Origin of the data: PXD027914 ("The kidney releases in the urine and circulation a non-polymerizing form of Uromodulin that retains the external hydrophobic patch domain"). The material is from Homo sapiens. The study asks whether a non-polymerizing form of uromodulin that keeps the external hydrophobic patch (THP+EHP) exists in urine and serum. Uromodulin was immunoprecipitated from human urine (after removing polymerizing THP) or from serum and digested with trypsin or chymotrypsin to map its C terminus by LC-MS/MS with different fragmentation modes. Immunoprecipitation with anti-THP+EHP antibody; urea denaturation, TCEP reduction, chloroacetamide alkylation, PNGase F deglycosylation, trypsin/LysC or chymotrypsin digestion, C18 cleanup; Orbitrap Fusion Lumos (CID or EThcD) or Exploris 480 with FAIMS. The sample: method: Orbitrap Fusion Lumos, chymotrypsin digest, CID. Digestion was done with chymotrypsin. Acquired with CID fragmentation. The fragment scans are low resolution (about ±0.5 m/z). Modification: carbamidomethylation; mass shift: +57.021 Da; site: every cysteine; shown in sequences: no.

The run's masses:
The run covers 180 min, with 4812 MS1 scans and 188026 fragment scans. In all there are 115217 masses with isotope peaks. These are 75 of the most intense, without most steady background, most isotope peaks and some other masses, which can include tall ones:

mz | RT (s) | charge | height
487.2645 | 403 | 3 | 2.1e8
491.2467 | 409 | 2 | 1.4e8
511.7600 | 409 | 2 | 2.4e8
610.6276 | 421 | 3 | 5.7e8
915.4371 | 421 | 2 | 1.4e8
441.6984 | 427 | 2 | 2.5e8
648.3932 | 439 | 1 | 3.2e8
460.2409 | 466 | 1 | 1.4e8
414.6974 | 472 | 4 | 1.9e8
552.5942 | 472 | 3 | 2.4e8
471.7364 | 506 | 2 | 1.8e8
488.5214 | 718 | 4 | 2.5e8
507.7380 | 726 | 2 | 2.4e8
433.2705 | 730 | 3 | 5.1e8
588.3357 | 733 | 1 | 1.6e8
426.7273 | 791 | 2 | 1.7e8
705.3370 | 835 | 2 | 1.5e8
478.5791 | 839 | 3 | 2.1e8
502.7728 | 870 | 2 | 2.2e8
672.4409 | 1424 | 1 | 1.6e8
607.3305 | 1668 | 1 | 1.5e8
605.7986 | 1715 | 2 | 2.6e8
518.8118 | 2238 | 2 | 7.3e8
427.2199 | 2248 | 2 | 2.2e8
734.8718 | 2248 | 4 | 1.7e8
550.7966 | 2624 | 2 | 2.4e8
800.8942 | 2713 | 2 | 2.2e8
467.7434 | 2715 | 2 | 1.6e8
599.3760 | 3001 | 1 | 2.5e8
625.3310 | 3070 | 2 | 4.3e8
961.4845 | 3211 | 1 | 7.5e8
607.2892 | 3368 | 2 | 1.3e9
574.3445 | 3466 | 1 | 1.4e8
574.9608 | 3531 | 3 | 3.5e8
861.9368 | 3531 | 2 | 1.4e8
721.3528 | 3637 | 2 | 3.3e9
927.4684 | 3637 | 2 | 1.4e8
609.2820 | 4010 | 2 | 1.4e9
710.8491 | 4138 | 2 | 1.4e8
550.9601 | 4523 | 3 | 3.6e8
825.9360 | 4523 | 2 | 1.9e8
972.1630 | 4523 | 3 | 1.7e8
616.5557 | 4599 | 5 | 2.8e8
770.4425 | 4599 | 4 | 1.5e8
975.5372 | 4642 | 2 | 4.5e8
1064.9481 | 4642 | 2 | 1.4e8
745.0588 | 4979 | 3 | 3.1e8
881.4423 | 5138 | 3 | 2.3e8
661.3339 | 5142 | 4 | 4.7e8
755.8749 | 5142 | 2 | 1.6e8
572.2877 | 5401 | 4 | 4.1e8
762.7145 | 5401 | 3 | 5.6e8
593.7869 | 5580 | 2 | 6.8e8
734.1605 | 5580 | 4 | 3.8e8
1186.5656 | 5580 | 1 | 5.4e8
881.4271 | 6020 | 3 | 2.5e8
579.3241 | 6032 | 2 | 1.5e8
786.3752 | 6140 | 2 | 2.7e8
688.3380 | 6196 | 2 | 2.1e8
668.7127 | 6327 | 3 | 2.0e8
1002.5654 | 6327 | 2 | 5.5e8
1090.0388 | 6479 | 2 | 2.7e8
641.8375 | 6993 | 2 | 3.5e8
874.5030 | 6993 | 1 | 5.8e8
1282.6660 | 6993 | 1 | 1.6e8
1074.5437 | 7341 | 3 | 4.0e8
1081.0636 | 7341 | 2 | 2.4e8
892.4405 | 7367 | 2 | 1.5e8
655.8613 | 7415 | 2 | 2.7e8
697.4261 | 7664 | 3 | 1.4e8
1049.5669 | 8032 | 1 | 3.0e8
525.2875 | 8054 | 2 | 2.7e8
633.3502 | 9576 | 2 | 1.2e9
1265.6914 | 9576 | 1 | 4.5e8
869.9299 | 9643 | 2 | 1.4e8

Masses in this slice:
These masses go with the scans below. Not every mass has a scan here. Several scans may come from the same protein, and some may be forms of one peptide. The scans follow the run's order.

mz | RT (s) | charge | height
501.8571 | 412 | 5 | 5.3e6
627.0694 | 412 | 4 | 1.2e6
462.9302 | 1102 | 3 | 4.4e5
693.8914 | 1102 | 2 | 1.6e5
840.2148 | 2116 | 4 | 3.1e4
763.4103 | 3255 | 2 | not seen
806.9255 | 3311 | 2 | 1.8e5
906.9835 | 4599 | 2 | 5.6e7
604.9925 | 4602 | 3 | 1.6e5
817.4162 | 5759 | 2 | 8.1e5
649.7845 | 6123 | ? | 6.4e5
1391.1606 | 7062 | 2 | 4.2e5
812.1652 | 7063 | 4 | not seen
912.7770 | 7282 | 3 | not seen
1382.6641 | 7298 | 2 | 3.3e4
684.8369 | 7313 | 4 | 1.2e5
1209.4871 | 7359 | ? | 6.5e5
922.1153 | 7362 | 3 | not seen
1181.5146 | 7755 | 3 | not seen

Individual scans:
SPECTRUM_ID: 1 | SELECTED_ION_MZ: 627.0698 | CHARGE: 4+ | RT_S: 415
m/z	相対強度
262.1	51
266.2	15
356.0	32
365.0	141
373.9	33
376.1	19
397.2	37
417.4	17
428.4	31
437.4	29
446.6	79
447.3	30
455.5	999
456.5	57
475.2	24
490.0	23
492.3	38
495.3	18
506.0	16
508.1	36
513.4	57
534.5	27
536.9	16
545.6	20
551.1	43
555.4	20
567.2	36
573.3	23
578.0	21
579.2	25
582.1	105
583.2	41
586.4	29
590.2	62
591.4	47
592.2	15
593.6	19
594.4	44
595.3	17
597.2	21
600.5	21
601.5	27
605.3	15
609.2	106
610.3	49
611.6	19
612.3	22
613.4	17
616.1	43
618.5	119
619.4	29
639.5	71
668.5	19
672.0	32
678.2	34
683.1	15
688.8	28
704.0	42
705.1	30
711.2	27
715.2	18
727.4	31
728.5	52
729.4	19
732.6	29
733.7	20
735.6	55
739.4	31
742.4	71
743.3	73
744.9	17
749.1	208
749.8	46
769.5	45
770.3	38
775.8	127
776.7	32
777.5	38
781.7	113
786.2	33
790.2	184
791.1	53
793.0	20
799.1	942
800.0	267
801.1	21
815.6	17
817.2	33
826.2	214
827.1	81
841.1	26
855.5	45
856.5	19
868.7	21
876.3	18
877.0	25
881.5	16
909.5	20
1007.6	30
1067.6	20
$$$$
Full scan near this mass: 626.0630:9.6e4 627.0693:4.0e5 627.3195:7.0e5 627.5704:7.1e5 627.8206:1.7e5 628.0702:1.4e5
Best hit: TCNVDHKPSNTKVDKRVESKY [99%]
Fragment ions: 262.1 [b2], 397.2 [y3], 455.5 [y7^2], 475.2 [b4], 590.2 [b5], 727.4 [b6], 749.1 [y19^3], 775.8 [b20^3], 781.7 [y6], 790.2 [b14-H2O^2], 799.1 [b14^2], 826.2 [y14^2], 855.5 [b7], 856.5 [b7 13C]

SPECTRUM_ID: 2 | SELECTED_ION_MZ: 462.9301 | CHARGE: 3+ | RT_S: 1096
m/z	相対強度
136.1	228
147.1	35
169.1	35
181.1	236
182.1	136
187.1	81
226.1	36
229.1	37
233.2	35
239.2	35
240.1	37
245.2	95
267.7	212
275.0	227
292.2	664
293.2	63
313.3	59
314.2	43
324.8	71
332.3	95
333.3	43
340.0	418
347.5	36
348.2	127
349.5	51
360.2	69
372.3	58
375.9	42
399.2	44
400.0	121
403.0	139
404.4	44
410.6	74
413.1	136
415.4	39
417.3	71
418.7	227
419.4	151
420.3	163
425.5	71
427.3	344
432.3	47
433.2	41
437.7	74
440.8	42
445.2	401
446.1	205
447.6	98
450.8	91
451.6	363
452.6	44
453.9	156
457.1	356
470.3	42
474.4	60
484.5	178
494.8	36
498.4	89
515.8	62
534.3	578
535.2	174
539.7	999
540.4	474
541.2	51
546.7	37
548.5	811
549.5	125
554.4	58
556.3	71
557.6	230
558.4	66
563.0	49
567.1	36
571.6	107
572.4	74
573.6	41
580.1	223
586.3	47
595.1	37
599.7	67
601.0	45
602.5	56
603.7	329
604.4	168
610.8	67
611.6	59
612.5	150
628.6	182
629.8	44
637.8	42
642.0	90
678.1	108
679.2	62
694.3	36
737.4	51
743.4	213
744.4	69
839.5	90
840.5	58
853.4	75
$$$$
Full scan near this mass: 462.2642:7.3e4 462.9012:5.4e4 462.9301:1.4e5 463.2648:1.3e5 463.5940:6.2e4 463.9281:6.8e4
Best hit: YQQKPGQSPKLL [99%]
Fragment ions: 136.1 [imm Y], 245.2 [y2], 292.2 [b2], 420.3 [b3 or y8^2], 457.1 [precursor-H2O^3], 484.5 [y9^2], 548.5 [b4 or y10^2], 557.6 [y5], 558.4 [y5 13C], 612.5 [y11^2], 628.6 [b11^2 or b5-NH3], 839.5 [y8], 840.5 [y8 13C]

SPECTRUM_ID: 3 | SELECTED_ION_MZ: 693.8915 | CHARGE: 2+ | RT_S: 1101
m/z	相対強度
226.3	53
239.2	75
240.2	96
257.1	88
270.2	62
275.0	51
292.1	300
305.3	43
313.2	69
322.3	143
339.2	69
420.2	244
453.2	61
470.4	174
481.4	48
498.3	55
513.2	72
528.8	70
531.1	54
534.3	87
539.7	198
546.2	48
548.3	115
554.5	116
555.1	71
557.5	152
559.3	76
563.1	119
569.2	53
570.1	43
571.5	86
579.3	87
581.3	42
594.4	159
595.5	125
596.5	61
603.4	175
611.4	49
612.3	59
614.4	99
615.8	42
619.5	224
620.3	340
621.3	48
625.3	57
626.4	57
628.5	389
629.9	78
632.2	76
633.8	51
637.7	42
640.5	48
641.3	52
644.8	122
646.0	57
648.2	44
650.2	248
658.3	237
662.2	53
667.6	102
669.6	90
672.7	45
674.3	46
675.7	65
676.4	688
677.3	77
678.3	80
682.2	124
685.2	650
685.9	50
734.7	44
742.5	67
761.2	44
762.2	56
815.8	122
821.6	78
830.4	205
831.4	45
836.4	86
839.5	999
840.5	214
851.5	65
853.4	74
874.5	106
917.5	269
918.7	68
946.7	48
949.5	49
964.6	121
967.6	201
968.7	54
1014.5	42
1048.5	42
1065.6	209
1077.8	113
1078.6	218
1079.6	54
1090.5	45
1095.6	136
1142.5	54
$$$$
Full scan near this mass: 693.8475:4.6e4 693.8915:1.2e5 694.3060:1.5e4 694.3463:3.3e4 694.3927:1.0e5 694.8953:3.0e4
Same neutral mass as scan 2, at another charge and at about the same time. Recurring here: scan 2's b2, y5 and y8.
Best hit: YQQKPGQSPKLL [99%]
Fragment ions: 292.1 [b2], 420.2 [b3], 470.4 [y4], 548.3 [b4], 557.5 [y5], 628.5 [b11^2], 685.2 [precursor-H2O^2], 742.5 [y7], 821.6 [y8-H2O], 830.4 [b7], 831.4 [b7 13C], 839.5 [y8], 840.5 [y8 13C], 917.5 [b8], 918.7 [b8 13C], 967.6 [y9], 968.7 [y9 13C], 1014.5 [b9], 1078.6 [y10-NH3], 1079.6 [y10-NH3 13C], 1095.6 [y10], 1142.5 [b10]

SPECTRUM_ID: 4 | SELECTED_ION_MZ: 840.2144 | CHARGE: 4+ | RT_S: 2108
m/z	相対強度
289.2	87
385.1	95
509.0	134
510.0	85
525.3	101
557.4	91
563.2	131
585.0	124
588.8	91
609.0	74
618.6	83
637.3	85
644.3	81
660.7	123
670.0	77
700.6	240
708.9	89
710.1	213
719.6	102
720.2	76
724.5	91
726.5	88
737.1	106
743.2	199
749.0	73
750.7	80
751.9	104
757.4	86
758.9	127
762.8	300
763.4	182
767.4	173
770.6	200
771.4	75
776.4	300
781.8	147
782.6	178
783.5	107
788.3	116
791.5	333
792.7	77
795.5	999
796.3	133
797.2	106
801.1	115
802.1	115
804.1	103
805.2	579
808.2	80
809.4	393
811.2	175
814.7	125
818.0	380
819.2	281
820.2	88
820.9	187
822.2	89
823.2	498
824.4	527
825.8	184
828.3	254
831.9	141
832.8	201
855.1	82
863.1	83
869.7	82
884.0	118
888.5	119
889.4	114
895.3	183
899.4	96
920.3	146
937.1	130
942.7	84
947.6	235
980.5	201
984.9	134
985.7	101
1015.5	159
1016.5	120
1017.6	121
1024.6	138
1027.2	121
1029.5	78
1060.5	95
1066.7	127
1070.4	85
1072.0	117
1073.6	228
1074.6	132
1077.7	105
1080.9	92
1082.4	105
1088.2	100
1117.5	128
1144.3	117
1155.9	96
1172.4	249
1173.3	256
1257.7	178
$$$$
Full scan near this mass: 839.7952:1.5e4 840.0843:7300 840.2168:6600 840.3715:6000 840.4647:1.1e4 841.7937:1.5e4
Best hit: KCKVSNKGLPSSIEKTISKAKGQPREPQVY [99%]
Fragment ions: 289.2 [b2], 762.8 [b21^3], 791.5 [y6], 824.4 [b23^3], 888.5 [y7], 1015.5 [b9], 1073.6 [y9], 1074.6 [y9 13C]

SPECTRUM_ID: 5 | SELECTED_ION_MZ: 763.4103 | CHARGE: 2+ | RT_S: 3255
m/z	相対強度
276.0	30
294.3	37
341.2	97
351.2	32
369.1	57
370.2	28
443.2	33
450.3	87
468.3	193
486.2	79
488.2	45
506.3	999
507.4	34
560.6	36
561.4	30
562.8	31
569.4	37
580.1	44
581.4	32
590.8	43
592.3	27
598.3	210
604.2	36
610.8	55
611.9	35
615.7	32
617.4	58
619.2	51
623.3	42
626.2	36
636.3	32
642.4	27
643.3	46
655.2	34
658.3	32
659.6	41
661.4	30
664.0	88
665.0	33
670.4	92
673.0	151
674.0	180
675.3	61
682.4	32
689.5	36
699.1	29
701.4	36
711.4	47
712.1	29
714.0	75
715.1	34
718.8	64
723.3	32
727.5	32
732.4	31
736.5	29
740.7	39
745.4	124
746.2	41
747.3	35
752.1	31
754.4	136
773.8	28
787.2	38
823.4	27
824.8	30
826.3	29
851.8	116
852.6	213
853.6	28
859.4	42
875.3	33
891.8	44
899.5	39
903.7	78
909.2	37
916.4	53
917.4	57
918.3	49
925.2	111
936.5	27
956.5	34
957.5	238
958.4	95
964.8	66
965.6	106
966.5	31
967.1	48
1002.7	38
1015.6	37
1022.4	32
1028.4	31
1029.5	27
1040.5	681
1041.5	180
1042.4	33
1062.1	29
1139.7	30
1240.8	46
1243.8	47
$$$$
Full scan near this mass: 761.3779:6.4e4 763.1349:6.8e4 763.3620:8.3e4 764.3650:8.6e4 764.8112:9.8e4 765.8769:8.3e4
Best hit: SVVTVPSSSLGTKTY [99%]
Fragment ions: 369.1 [b4-H2O], 468.3 [b5-H2O], 486.2 [b5], 569.4 [y5], 670.4 [b7], 673.0 [b14^2], 682.4 [y6], 754.4 [precursor-H2O^2], 957.5 [b10], 958.4 [b10 13C], 1040.5 [y10], 1041.5 [y10 13C], 1139.7 [y11], 1240.8 [y12], 1243.8 [b13]

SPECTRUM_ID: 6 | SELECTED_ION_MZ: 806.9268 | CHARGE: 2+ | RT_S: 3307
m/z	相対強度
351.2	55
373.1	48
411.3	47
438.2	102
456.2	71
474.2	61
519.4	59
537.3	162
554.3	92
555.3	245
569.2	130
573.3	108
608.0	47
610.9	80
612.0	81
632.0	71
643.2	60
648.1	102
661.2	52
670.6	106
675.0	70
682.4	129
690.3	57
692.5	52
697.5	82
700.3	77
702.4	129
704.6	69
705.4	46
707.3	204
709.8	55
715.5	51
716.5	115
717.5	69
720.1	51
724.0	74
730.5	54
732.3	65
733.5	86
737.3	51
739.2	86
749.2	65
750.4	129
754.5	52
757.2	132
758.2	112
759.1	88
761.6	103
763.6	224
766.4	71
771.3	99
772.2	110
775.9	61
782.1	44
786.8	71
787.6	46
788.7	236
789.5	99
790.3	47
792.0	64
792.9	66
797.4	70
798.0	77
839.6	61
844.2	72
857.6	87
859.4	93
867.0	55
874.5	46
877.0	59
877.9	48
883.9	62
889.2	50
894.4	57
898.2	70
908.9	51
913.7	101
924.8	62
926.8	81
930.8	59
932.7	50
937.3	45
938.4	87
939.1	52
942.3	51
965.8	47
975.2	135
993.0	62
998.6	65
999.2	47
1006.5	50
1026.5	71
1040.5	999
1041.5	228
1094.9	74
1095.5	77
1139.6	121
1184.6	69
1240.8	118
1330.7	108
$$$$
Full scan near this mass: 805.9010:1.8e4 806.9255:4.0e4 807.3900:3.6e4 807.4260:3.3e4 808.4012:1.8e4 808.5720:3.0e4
Relative to scan 5, this peptide measures about 87.03 Da heavier. Recurring here: scan 5's y5, y6, y10 and y11. Moved by the same mass, divided by the ion's charge: that scan's b5 to 573.3 (b6 here), b13 to 1330.7 (b14 here), b14^2 to 716.5 (b15^2 here).
Best hit: SSVVTVPSSSLGTKTY [99%]
Fragment ions: 411.3 [y3], 456.2 [b5-H2O], 474.2 [b5], 555.3 [b6-H2O], 569.2 [y5], 573.3 [b6], 612.0 [y12-H2O^2], 670.6 [y13^2 or b7], 682.4 [y6], 716.5 [b15^2], 763.6 [y15^2], 1026.5 [b11-H2O], 1040.5 [y10], 1041.5 [y10 13C], 1139.6 [y11], 1184.6 [b13-H2O], 1330.7 [b14]

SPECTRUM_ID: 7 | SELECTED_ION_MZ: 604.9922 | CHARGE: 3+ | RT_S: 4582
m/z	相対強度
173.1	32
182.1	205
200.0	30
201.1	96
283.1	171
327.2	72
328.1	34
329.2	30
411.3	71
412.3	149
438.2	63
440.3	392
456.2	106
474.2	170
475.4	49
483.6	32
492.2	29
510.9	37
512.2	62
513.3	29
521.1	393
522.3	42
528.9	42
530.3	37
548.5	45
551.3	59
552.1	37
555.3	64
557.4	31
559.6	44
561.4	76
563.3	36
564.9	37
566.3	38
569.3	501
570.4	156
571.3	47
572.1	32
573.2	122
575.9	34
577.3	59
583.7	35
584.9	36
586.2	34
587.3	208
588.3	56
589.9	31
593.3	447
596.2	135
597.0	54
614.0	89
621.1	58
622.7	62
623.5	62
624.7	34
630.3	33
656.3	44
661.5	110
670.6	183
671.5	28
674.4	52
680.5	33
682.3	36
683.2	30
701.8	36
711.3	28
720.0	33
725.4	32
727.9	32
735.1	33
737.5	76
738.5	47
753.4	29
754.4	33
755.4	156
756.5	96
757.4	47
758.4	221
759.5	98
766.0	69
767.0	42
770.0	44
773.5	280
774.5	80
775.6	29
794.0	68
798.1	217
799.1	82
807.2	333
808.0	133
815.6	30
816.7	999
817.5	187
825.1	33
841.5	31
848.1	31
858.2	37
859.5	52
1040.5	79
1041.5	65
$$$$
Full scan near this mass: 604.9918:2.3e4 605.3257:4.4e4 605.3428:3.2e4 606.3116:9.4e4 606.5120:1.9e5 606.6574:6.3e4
Relative to scan 6, this peptide measures about 200.12 Da heavier. Shared peaks include scan 6's y5, y6 and y10. Shifted by that mass, divided by the ion's charge: scan 6's b5 to 674.4 (b7 here), b6 to 773.5 (b8 here), b15^2 to 816.7 (b17^2 here).
Best hit: SLSSVVTVPSSSLGTKTY [99%]
Fragment ions: 173.1 [a2], 182.1 [y1], 201.1 [b2], 283.1 [y2], 456.2 [b5-H2O], 474.2 [b5], 475.4 [b5 13C], 512.2 [y4], 521.1 [y10^2], 551.3 [y5-H2O], 555.3 [b6-H2O], 569.3 [y5], 573.2 [b6], 614.0 [b13-H2O^2], 656.3 [b7-H2O], 661.5 [y13-H2O^2], 670.6 [y13^2], 674.4 [b7], 682.3 [y6], 755.4 [b8-H2O], 756.5 [b8-H2O 13C], 773.5 [b8], 774.5 [b8 13C], 798.1 [y16-H2O^2], 807.2 [y16^2], 816.7 [b17^2], 1040.5 [y10], 1041.5 [y10 13C]

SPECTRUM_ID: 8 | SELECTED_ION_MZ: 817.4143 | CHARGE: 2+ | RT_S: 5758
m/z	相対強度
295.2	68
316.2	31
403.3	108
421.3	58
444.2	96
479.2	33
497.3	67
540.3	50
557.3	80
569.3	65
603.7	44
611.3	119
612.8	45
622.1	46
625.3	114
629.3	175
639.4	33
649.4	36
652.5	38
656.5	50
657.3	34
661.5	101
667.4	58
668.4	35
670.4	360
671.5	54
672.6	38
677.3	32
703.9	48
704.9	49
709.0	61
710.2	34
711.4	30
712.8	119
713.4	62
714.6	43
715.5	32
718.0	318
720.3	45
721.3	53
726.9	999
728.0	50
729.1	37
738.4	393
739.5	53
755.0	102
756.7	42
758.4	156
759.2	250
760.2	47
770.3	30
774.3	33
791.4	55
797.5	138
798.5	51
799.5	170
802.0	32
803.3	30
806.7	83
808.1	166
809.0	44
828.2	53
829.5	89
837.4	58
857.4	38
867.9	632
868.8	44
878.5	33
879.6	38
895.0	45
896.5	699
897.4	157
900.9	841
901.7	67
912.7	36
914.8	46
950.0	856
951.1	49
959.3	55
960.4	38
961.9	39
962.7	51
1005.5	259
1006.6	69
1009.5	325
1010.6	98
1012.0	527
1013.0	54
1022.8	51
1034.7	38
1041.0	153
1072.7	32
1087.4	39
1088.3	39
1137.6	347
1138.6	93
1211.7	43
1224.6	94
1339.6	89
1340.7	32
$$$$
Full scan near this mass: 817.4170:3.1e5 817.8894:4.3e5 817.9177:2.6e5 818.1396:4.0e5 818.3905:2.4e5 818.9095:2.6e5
Best hit: SGVHTFPAVLQSDLY [99%]
Fragment ions: 295.2 [y2], 479.2 [y4-H2O], 497.3 [y4], 611.3 [b6-H2O], 625.3 [y5], 629.3 [b6], 670.4 [b13^2], 726.9 [b14^2], 738.4 [y6], 739.5 [y6 13C], 797.5 [b8], 798.5 [b8 13C], 837.4 [y7], 878.5 [b9-H2O], 896.5 [b9], 897.4 [b9 13C], 1005.5 [y9], 1006.6 [y9 13C], 1009.5 [b10], 1010.6 [b10 13C], 1137.6 [b11], 1138.6 [b11 13C], 1224.6 [b12], 1339.6 [b13], 1340.7 [b13 13C]

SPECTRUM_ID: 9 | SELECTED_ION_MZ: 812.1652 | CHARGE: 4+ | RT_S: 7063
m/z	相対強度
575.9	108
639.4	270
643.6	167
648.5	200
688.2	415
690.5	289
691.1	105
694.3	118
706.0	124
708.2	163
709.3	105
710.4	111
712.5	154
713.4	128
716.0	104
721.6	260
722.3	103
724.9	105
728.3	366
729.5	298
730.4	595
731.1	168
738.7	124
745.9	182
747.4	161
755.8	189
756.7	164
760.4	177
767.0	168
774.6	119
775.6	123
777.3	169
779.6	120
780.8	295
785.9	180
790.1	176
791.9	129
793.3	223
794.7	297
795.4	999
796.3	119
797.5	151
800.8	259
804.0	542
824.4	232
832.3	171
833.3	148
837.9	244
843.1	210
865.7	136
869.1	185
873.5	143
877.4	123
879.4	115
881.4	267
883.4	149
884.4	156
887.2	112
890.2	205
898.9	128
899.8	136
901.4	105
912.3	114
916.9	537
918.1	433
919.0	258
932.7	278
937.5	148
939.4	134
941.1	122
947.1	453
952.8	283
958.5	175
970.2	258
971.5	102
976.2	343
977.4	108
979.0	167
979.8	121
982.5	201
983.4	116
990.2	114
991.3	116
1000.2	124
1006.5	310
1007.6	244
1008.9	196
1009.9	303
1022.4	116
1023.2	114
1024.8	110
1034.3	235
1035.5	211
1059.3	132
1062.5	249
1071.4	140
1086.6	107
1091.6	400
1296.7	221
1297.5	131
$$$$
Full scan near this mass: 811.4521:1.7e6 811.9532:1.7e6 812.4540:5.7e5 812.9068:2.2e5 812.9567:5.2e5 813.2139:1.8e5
Best hit: unidentified

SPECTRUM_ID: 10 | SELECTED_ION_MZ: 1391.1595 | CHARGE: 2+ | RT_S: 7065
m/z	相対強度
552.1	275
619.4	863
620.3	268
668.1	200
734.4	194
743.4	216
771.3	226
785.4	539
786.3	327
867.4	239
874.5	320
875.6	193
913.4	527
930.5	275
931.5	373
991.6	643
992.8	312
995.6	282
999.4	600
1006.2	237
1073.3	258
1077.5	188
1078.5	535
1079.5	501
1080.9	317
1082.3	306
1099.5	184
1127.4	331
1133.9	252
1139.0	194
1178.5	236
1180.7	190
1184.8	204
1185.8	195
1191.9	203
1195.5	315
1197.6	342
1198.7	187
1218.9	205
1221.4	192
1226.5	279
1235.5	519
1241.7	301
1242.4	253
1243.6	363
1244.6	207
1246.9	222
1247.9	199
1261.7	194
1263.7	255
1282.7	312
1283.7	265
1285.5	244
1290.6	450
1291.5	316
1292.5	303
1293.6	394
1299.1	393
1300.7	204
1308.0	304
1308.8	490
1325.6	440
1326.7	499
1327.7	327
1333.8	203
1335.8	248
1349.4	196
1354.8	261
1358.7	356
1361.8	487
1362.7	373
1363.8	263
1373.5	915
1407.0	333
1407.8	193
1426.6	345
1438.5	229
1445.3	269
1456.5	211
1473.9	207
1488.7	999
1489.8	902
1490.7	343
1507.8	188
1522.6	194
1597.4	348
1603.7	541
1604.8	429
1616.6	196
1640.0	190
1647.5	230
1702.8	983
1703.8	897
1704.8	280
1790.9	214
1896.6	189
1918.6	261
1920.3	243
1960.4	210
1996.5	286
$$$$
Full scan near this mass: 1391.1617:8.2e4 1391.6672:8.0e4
Best hit: M[Oxidation]ISRTPEVTCVVVDVSQEDPEVQF with an M+1 precursor [75%] or none of these [25%]
Fragment ions: 619.4 [y5], 620.3 [y5 13C], 734.4 [y6], 913.4 [b8-NH3], 930.5 [b8], 991.6 [y8], 1078.5 [y9], 1290.6 [b11], 1291.5 [b11 13C], 1488.7 [b13], 1489.8 [b13 13C], 1490.7 [y13], 1603.7 [b14], 1604.8 [b14 13C], 1702.8 [b15], 1703.8 [b15 13C]

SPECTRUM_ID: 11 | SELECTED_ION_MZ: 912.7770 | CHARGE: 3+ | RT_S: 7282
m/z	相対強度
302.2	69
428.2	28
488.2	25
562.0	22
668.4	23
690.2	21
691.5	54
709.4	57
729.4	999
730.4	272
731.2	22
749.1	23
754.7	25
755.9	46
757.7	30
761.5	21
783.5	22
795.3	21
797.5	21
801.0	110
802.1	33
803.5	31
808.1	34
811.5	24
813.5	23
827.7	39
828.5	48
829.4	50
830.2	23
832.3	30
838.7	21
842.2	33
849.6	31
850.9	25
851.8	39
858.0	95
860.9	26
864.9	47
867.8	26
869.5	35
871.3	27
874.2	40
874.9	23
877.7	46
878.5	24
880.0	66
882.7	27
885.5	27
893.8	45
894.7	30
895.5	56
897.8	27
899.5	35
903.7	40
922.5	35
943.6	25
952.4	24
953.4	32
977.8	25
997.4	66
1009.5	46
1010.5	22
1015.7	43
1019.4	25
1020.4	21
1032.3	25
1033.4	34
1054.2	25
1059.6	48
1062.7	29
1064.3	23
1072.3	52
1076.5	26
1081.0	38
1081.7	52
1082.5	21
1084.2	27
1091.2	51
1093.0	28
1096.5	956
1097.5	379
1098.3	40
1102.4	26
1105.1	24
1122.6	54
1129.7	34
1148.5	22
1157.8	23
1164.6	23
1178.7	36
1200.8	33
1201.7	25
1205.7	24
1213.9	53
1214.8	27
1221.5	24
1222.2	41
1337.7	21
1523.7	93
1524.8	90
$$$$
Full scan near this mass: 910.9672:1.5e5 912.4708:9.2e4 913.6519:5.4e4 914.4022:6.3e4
Best hit: N[Deamidated]STFRSVSELPIMHQDWLNGKEF [55%] or none of these [45%]
Fragment ions: 801.0 [b14^2], 858.0 [b22^3], 1009.5 [b9], 1010.5 [b9 13C], 1122.6 [b10]

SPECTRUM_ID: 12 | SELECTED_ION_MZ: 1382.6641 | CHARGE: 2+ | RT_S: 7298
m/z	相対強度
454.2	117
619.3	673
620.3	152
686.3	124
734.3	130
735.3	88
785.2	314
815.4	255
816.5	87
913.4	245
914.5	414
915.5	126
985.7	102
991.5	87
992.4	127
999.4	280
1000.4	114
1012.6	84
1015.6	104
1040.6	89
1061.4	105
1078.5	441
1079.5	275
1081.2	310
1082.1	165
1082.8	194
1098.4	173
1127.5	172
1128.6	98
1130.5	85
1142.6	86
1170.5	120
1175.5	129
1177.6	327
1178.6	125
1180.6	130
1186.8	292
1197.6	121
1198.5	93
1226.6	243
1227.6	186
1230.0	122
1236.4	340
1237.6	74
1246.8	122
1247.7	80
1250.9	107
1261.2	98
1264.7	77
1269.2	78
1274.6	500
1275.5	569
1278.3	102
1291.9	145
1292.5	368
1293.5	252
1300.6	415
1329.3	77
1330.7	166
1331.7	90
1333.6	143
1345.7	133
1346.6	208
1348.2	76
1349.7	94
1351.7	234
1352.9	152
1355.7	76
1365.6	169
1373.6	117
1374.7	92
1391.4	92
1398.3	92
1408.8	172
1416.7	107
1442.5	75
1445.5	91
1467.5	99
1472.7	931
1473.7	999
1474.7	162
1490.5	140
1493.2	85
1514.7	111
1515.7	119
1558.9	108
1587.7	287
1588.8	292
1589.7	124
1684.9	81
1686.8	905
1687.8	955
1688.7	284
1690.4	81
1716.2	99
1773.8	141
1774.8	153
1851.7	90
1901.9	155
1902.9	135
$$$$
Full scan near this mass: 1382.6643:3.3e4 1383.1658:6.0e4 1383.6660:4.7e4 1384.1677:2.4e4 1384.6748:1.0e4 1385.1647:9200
Best hit: MISRTPEVTCVVVDVSQEDPEVQF [99%]
Fragment ions: 619.3 [y5], 620.3 [y5 13C], 686.3 [b6], 734.3 [y6], 815.4 [b7], 816.5 [b7 13C], 914.5 [b8], 915.5 [b8 13C], 991.5 [y8], 1015.6 [b9], 1061.4 [y9-NH3], 1078.5 [y9], 1079.5 [y9 13C], 1175.5 [b10], 1177.6 [y10], 1178.6 [y10 13C], 1236.4 [b22^2], 1274.6 [b11], 1275.5 [y11-NH3], 1292.5 [y11], 1293.5 [y11 13C], 1300.6 [b23^2], 1345.7 [a12], 1355.7 [b12-H2O], 1472.7 [b13], 1490.5 [y13], 1587.7 [b14], 1588.8 [b14 13C], 1589.7 [y14], 1686.8 [b15], 1687.8 [b15 13C], 1773.8 [b16], 1774.8 [b16 13C], 1901.9 [b17], 1902.9 [b17 13C]

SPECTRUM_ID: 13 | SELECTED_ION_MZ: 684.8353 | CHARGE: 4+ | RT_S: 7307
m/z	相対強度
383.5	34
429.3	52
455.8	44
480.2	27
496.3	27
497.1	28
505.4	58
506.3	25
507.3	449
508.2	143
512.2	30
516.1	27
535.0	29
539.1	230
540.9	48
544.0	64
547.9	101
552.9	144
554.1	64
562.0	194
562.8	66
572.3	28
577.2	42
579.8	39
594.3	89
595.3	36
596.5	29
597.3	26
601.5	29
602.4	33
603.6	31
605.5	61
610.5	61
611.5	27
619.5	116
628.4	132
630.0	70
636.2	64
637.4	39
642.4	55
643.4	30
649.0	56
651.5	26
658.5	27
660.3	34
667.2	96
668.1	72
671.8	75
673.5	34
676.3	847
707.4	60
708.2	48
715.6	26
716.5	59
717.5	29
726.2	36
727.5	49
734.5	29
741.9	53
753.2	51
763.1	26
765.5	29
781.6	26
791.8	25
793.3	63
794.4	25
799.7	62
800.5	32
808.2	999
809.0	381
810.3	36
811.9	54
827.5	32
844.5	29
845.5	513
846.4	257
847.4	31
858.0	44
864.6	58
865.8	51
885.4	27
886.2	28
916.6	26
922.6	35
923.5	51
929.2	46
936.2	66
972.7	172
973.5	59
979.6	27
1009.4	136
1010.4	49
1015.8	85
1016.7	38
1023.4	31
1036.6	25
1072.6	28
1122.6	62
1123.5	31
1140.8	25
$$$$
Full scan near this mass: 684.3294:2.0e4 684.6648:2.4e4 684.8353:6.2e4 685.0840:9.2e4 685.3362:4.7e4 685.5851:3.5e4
Best hit: N[Deamidated]STFRSVSELPIMHQDWLNGKEF [90%]
Fragment ions: 480.2 [y4], 539.1 [y13^3], 552.9 [b10-H2O^2], 562.0 [b10^2], 594.3 [y5], 595.3 [y5 13C], 667.2 [b12^2], 676.3 [b6-H2O], 707.4 [y6], 793.3 [b7], 794.4 [b7 13C], 808.2 [y13^2], 845.5 [y21^3], 972.7 [y16^2], 1009.4 [b9], 1010.4 [b9 13C], 1015.8 [b17^2], 1122.6 [b10], 1123.5 [b10 13C]

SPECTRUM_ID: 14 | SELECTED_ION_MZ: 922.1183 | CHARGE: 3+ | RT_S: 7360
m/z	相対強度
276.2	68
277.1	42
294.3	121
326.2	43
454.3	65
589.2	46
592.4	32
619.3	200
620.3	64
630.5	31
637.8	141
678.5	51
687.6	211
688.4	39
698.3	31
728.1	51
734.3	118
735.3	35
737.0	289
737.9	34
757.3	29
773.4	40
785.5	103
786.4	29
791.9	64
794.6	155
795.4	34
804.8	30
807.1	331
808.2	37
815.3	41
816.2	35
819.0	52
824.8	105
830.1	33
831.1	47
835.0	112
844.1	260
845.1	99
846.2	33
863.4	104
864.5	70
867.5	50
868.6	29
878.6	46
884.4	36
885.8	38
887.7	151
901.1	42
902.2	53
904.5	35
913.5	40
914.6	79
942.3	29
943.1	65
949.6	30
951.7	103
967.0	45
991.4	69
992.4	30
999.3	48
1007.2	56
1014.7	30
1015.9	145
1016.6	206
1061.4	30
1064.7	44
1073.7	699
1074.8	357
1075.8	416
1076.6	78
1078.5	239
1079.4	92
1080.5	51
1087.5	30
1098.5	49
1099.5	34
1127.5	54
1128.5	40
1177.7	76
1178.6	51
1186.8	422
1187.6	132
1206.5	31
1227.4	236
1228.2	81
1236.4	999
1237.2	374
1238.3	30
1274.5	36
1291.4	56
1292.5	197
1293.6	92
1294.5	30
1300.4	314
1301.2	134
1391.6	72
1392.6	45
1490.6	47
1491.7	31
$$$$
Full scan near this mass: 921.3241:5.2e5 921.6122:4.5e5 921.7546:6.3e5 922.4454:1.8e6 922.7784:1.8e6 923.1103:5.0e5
Same neutral mass as scan 12, in a different charge state. Shared peaks include that scan's b22^2, b23^2, y5, y6, y8, y9, y11 and y13.
Best hit: MISRTPEVTCVVVDVSQEDPEVQF [90%]
Fragment ions: 276.2 [y2-H2O], 294.3 [y2], 589.2 [b5], 619.3 [y5], 620.3 [y5 13C], 637.8 [b11^2], 687.6 [b12^2], 734.3 [y6], 735.3 [y6 13C], 737.0 [b13^2], 785.5 [b14-H2O^2], 794.6 [b14^2], 815.3 [b7], 835.0 [b15-H2O^2], 844.1 [b15^2], 863.4 [y7], 864.5 [y7 13C], 887.7 [b16^2], 914.6 [b8], 951.7 [b17^2], 991.4 [y8], 992.4 [y8 13C], 1015.9 [b18^2], 1073.7 [b19^2], 1078.5 [y9], 1079.4 [y9 13C], 1186.8 [b21^2], 1227.4 [b22-H2O^2], 1236.4 [b22^2], 1292.5 [y11], 1293.6 [y11 13C], 1300.4 [b23^2], 1391.6 [y12], 1392.6 [y12 13C], 1490.6 [y13], 1491.7 [y13 13C]

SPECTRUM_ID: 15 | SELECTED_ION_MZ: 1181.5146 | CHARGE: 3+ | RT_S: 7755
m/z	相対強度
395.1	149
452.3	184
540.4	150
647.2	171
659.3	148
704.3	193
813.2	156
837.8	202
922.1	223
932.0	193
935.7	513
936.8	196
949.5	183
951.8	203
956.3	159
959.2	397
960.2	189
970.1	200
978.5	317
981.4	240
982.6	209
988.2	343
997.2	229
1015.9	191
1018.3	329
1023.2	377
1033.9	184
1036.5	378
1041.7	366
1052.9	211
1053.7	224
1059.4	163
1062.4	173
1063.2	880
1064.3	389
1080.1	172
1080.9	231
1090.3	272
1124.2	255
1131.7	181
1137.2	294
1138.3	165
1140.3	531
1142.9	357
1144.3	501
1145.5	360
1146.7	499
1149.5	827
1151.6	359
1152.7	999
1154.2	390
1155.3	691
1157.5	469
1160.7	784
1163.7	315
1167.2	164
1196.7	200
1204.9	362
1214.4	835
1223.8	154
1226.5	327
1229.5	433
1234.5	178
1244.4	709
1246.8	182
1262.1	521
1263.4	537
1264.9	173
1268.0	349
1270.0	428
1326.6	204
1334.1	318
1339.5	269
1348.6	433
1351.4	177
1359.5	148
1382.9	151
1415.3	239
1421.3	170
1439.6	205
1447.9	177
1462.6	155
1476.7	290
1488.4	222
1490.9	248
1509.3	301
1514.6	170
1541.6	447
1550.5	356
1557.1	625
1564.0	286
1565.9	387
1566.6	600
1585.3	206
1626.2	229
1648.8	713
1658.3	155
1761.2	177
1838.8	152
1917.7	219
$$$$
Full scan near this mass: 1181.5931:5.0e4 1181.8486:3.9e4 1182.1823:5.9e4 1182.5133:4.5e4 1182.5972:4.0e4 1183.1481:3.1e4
Best hit: none found

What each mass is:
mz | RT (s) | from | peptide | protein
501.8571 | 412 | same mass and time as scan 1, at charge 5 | TCNVDHKPSNTKVDKRVESKY | IGHG4
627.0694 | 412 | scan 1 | TCNVDHKPSNTKVDKRVESKY | IGHG4
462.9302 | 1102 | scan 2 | YQQKPGQSPKLL | -
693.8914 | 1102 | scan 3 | YQQKPGQSPKLL | -
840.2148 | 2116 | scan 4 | KCKVSNKGLPSSIEKTISKAKGQPREPQVY | IGHG4
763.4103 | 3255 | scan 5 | SVVTVPSSSLGTKTY | IGHG4
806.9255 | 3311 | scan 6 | SSVVTVPSSSLGTKTY | IGHG4
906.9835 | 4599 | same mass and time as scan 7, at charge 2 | SLSSVVTVPSSSLGTKTY | IGHG4
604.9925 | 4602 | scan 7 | SLSSVVTVPSSSLGTKTY | IGHG4
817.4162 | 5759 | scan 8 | SGVHTFPAVLQSDLY | -
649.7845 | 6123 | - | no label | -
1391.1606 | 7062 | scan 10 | M[Oxidation]ISRTPEVTCVVVDVSQEDPEVQF with an M+1 precursor (uncertain) | IGHG4, if the peptide is right
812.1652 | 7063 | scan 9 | no label | -
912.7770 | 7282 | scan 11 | N[Deamidated]STFRSVSELPIMHQDWLNGKEF (uncertain) | -
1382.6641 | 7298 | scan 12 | MISRTPEVTCVVVDVSQEDPEVQF | IGHG4
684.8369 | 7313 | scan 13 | N[Deamidated]STFRSVSELPIMHQDWLNGKEF | -
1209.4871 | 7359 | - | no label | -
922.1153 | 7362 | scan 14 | MISRTPEVTCVVVDVSQEDPEVQF | IGHG4
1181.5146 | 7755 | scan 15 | no label | -

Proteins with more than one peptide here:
- Scans 1, 4, 5, 6, 7, 12 and 14: 6 peptides of Immunoglobulin heavy constant gamma 4 (IGHG4, P01861). These scans cover residues 64-102, 132-155 and 200-229 of its 396 residues. Scan 10 may belong here too.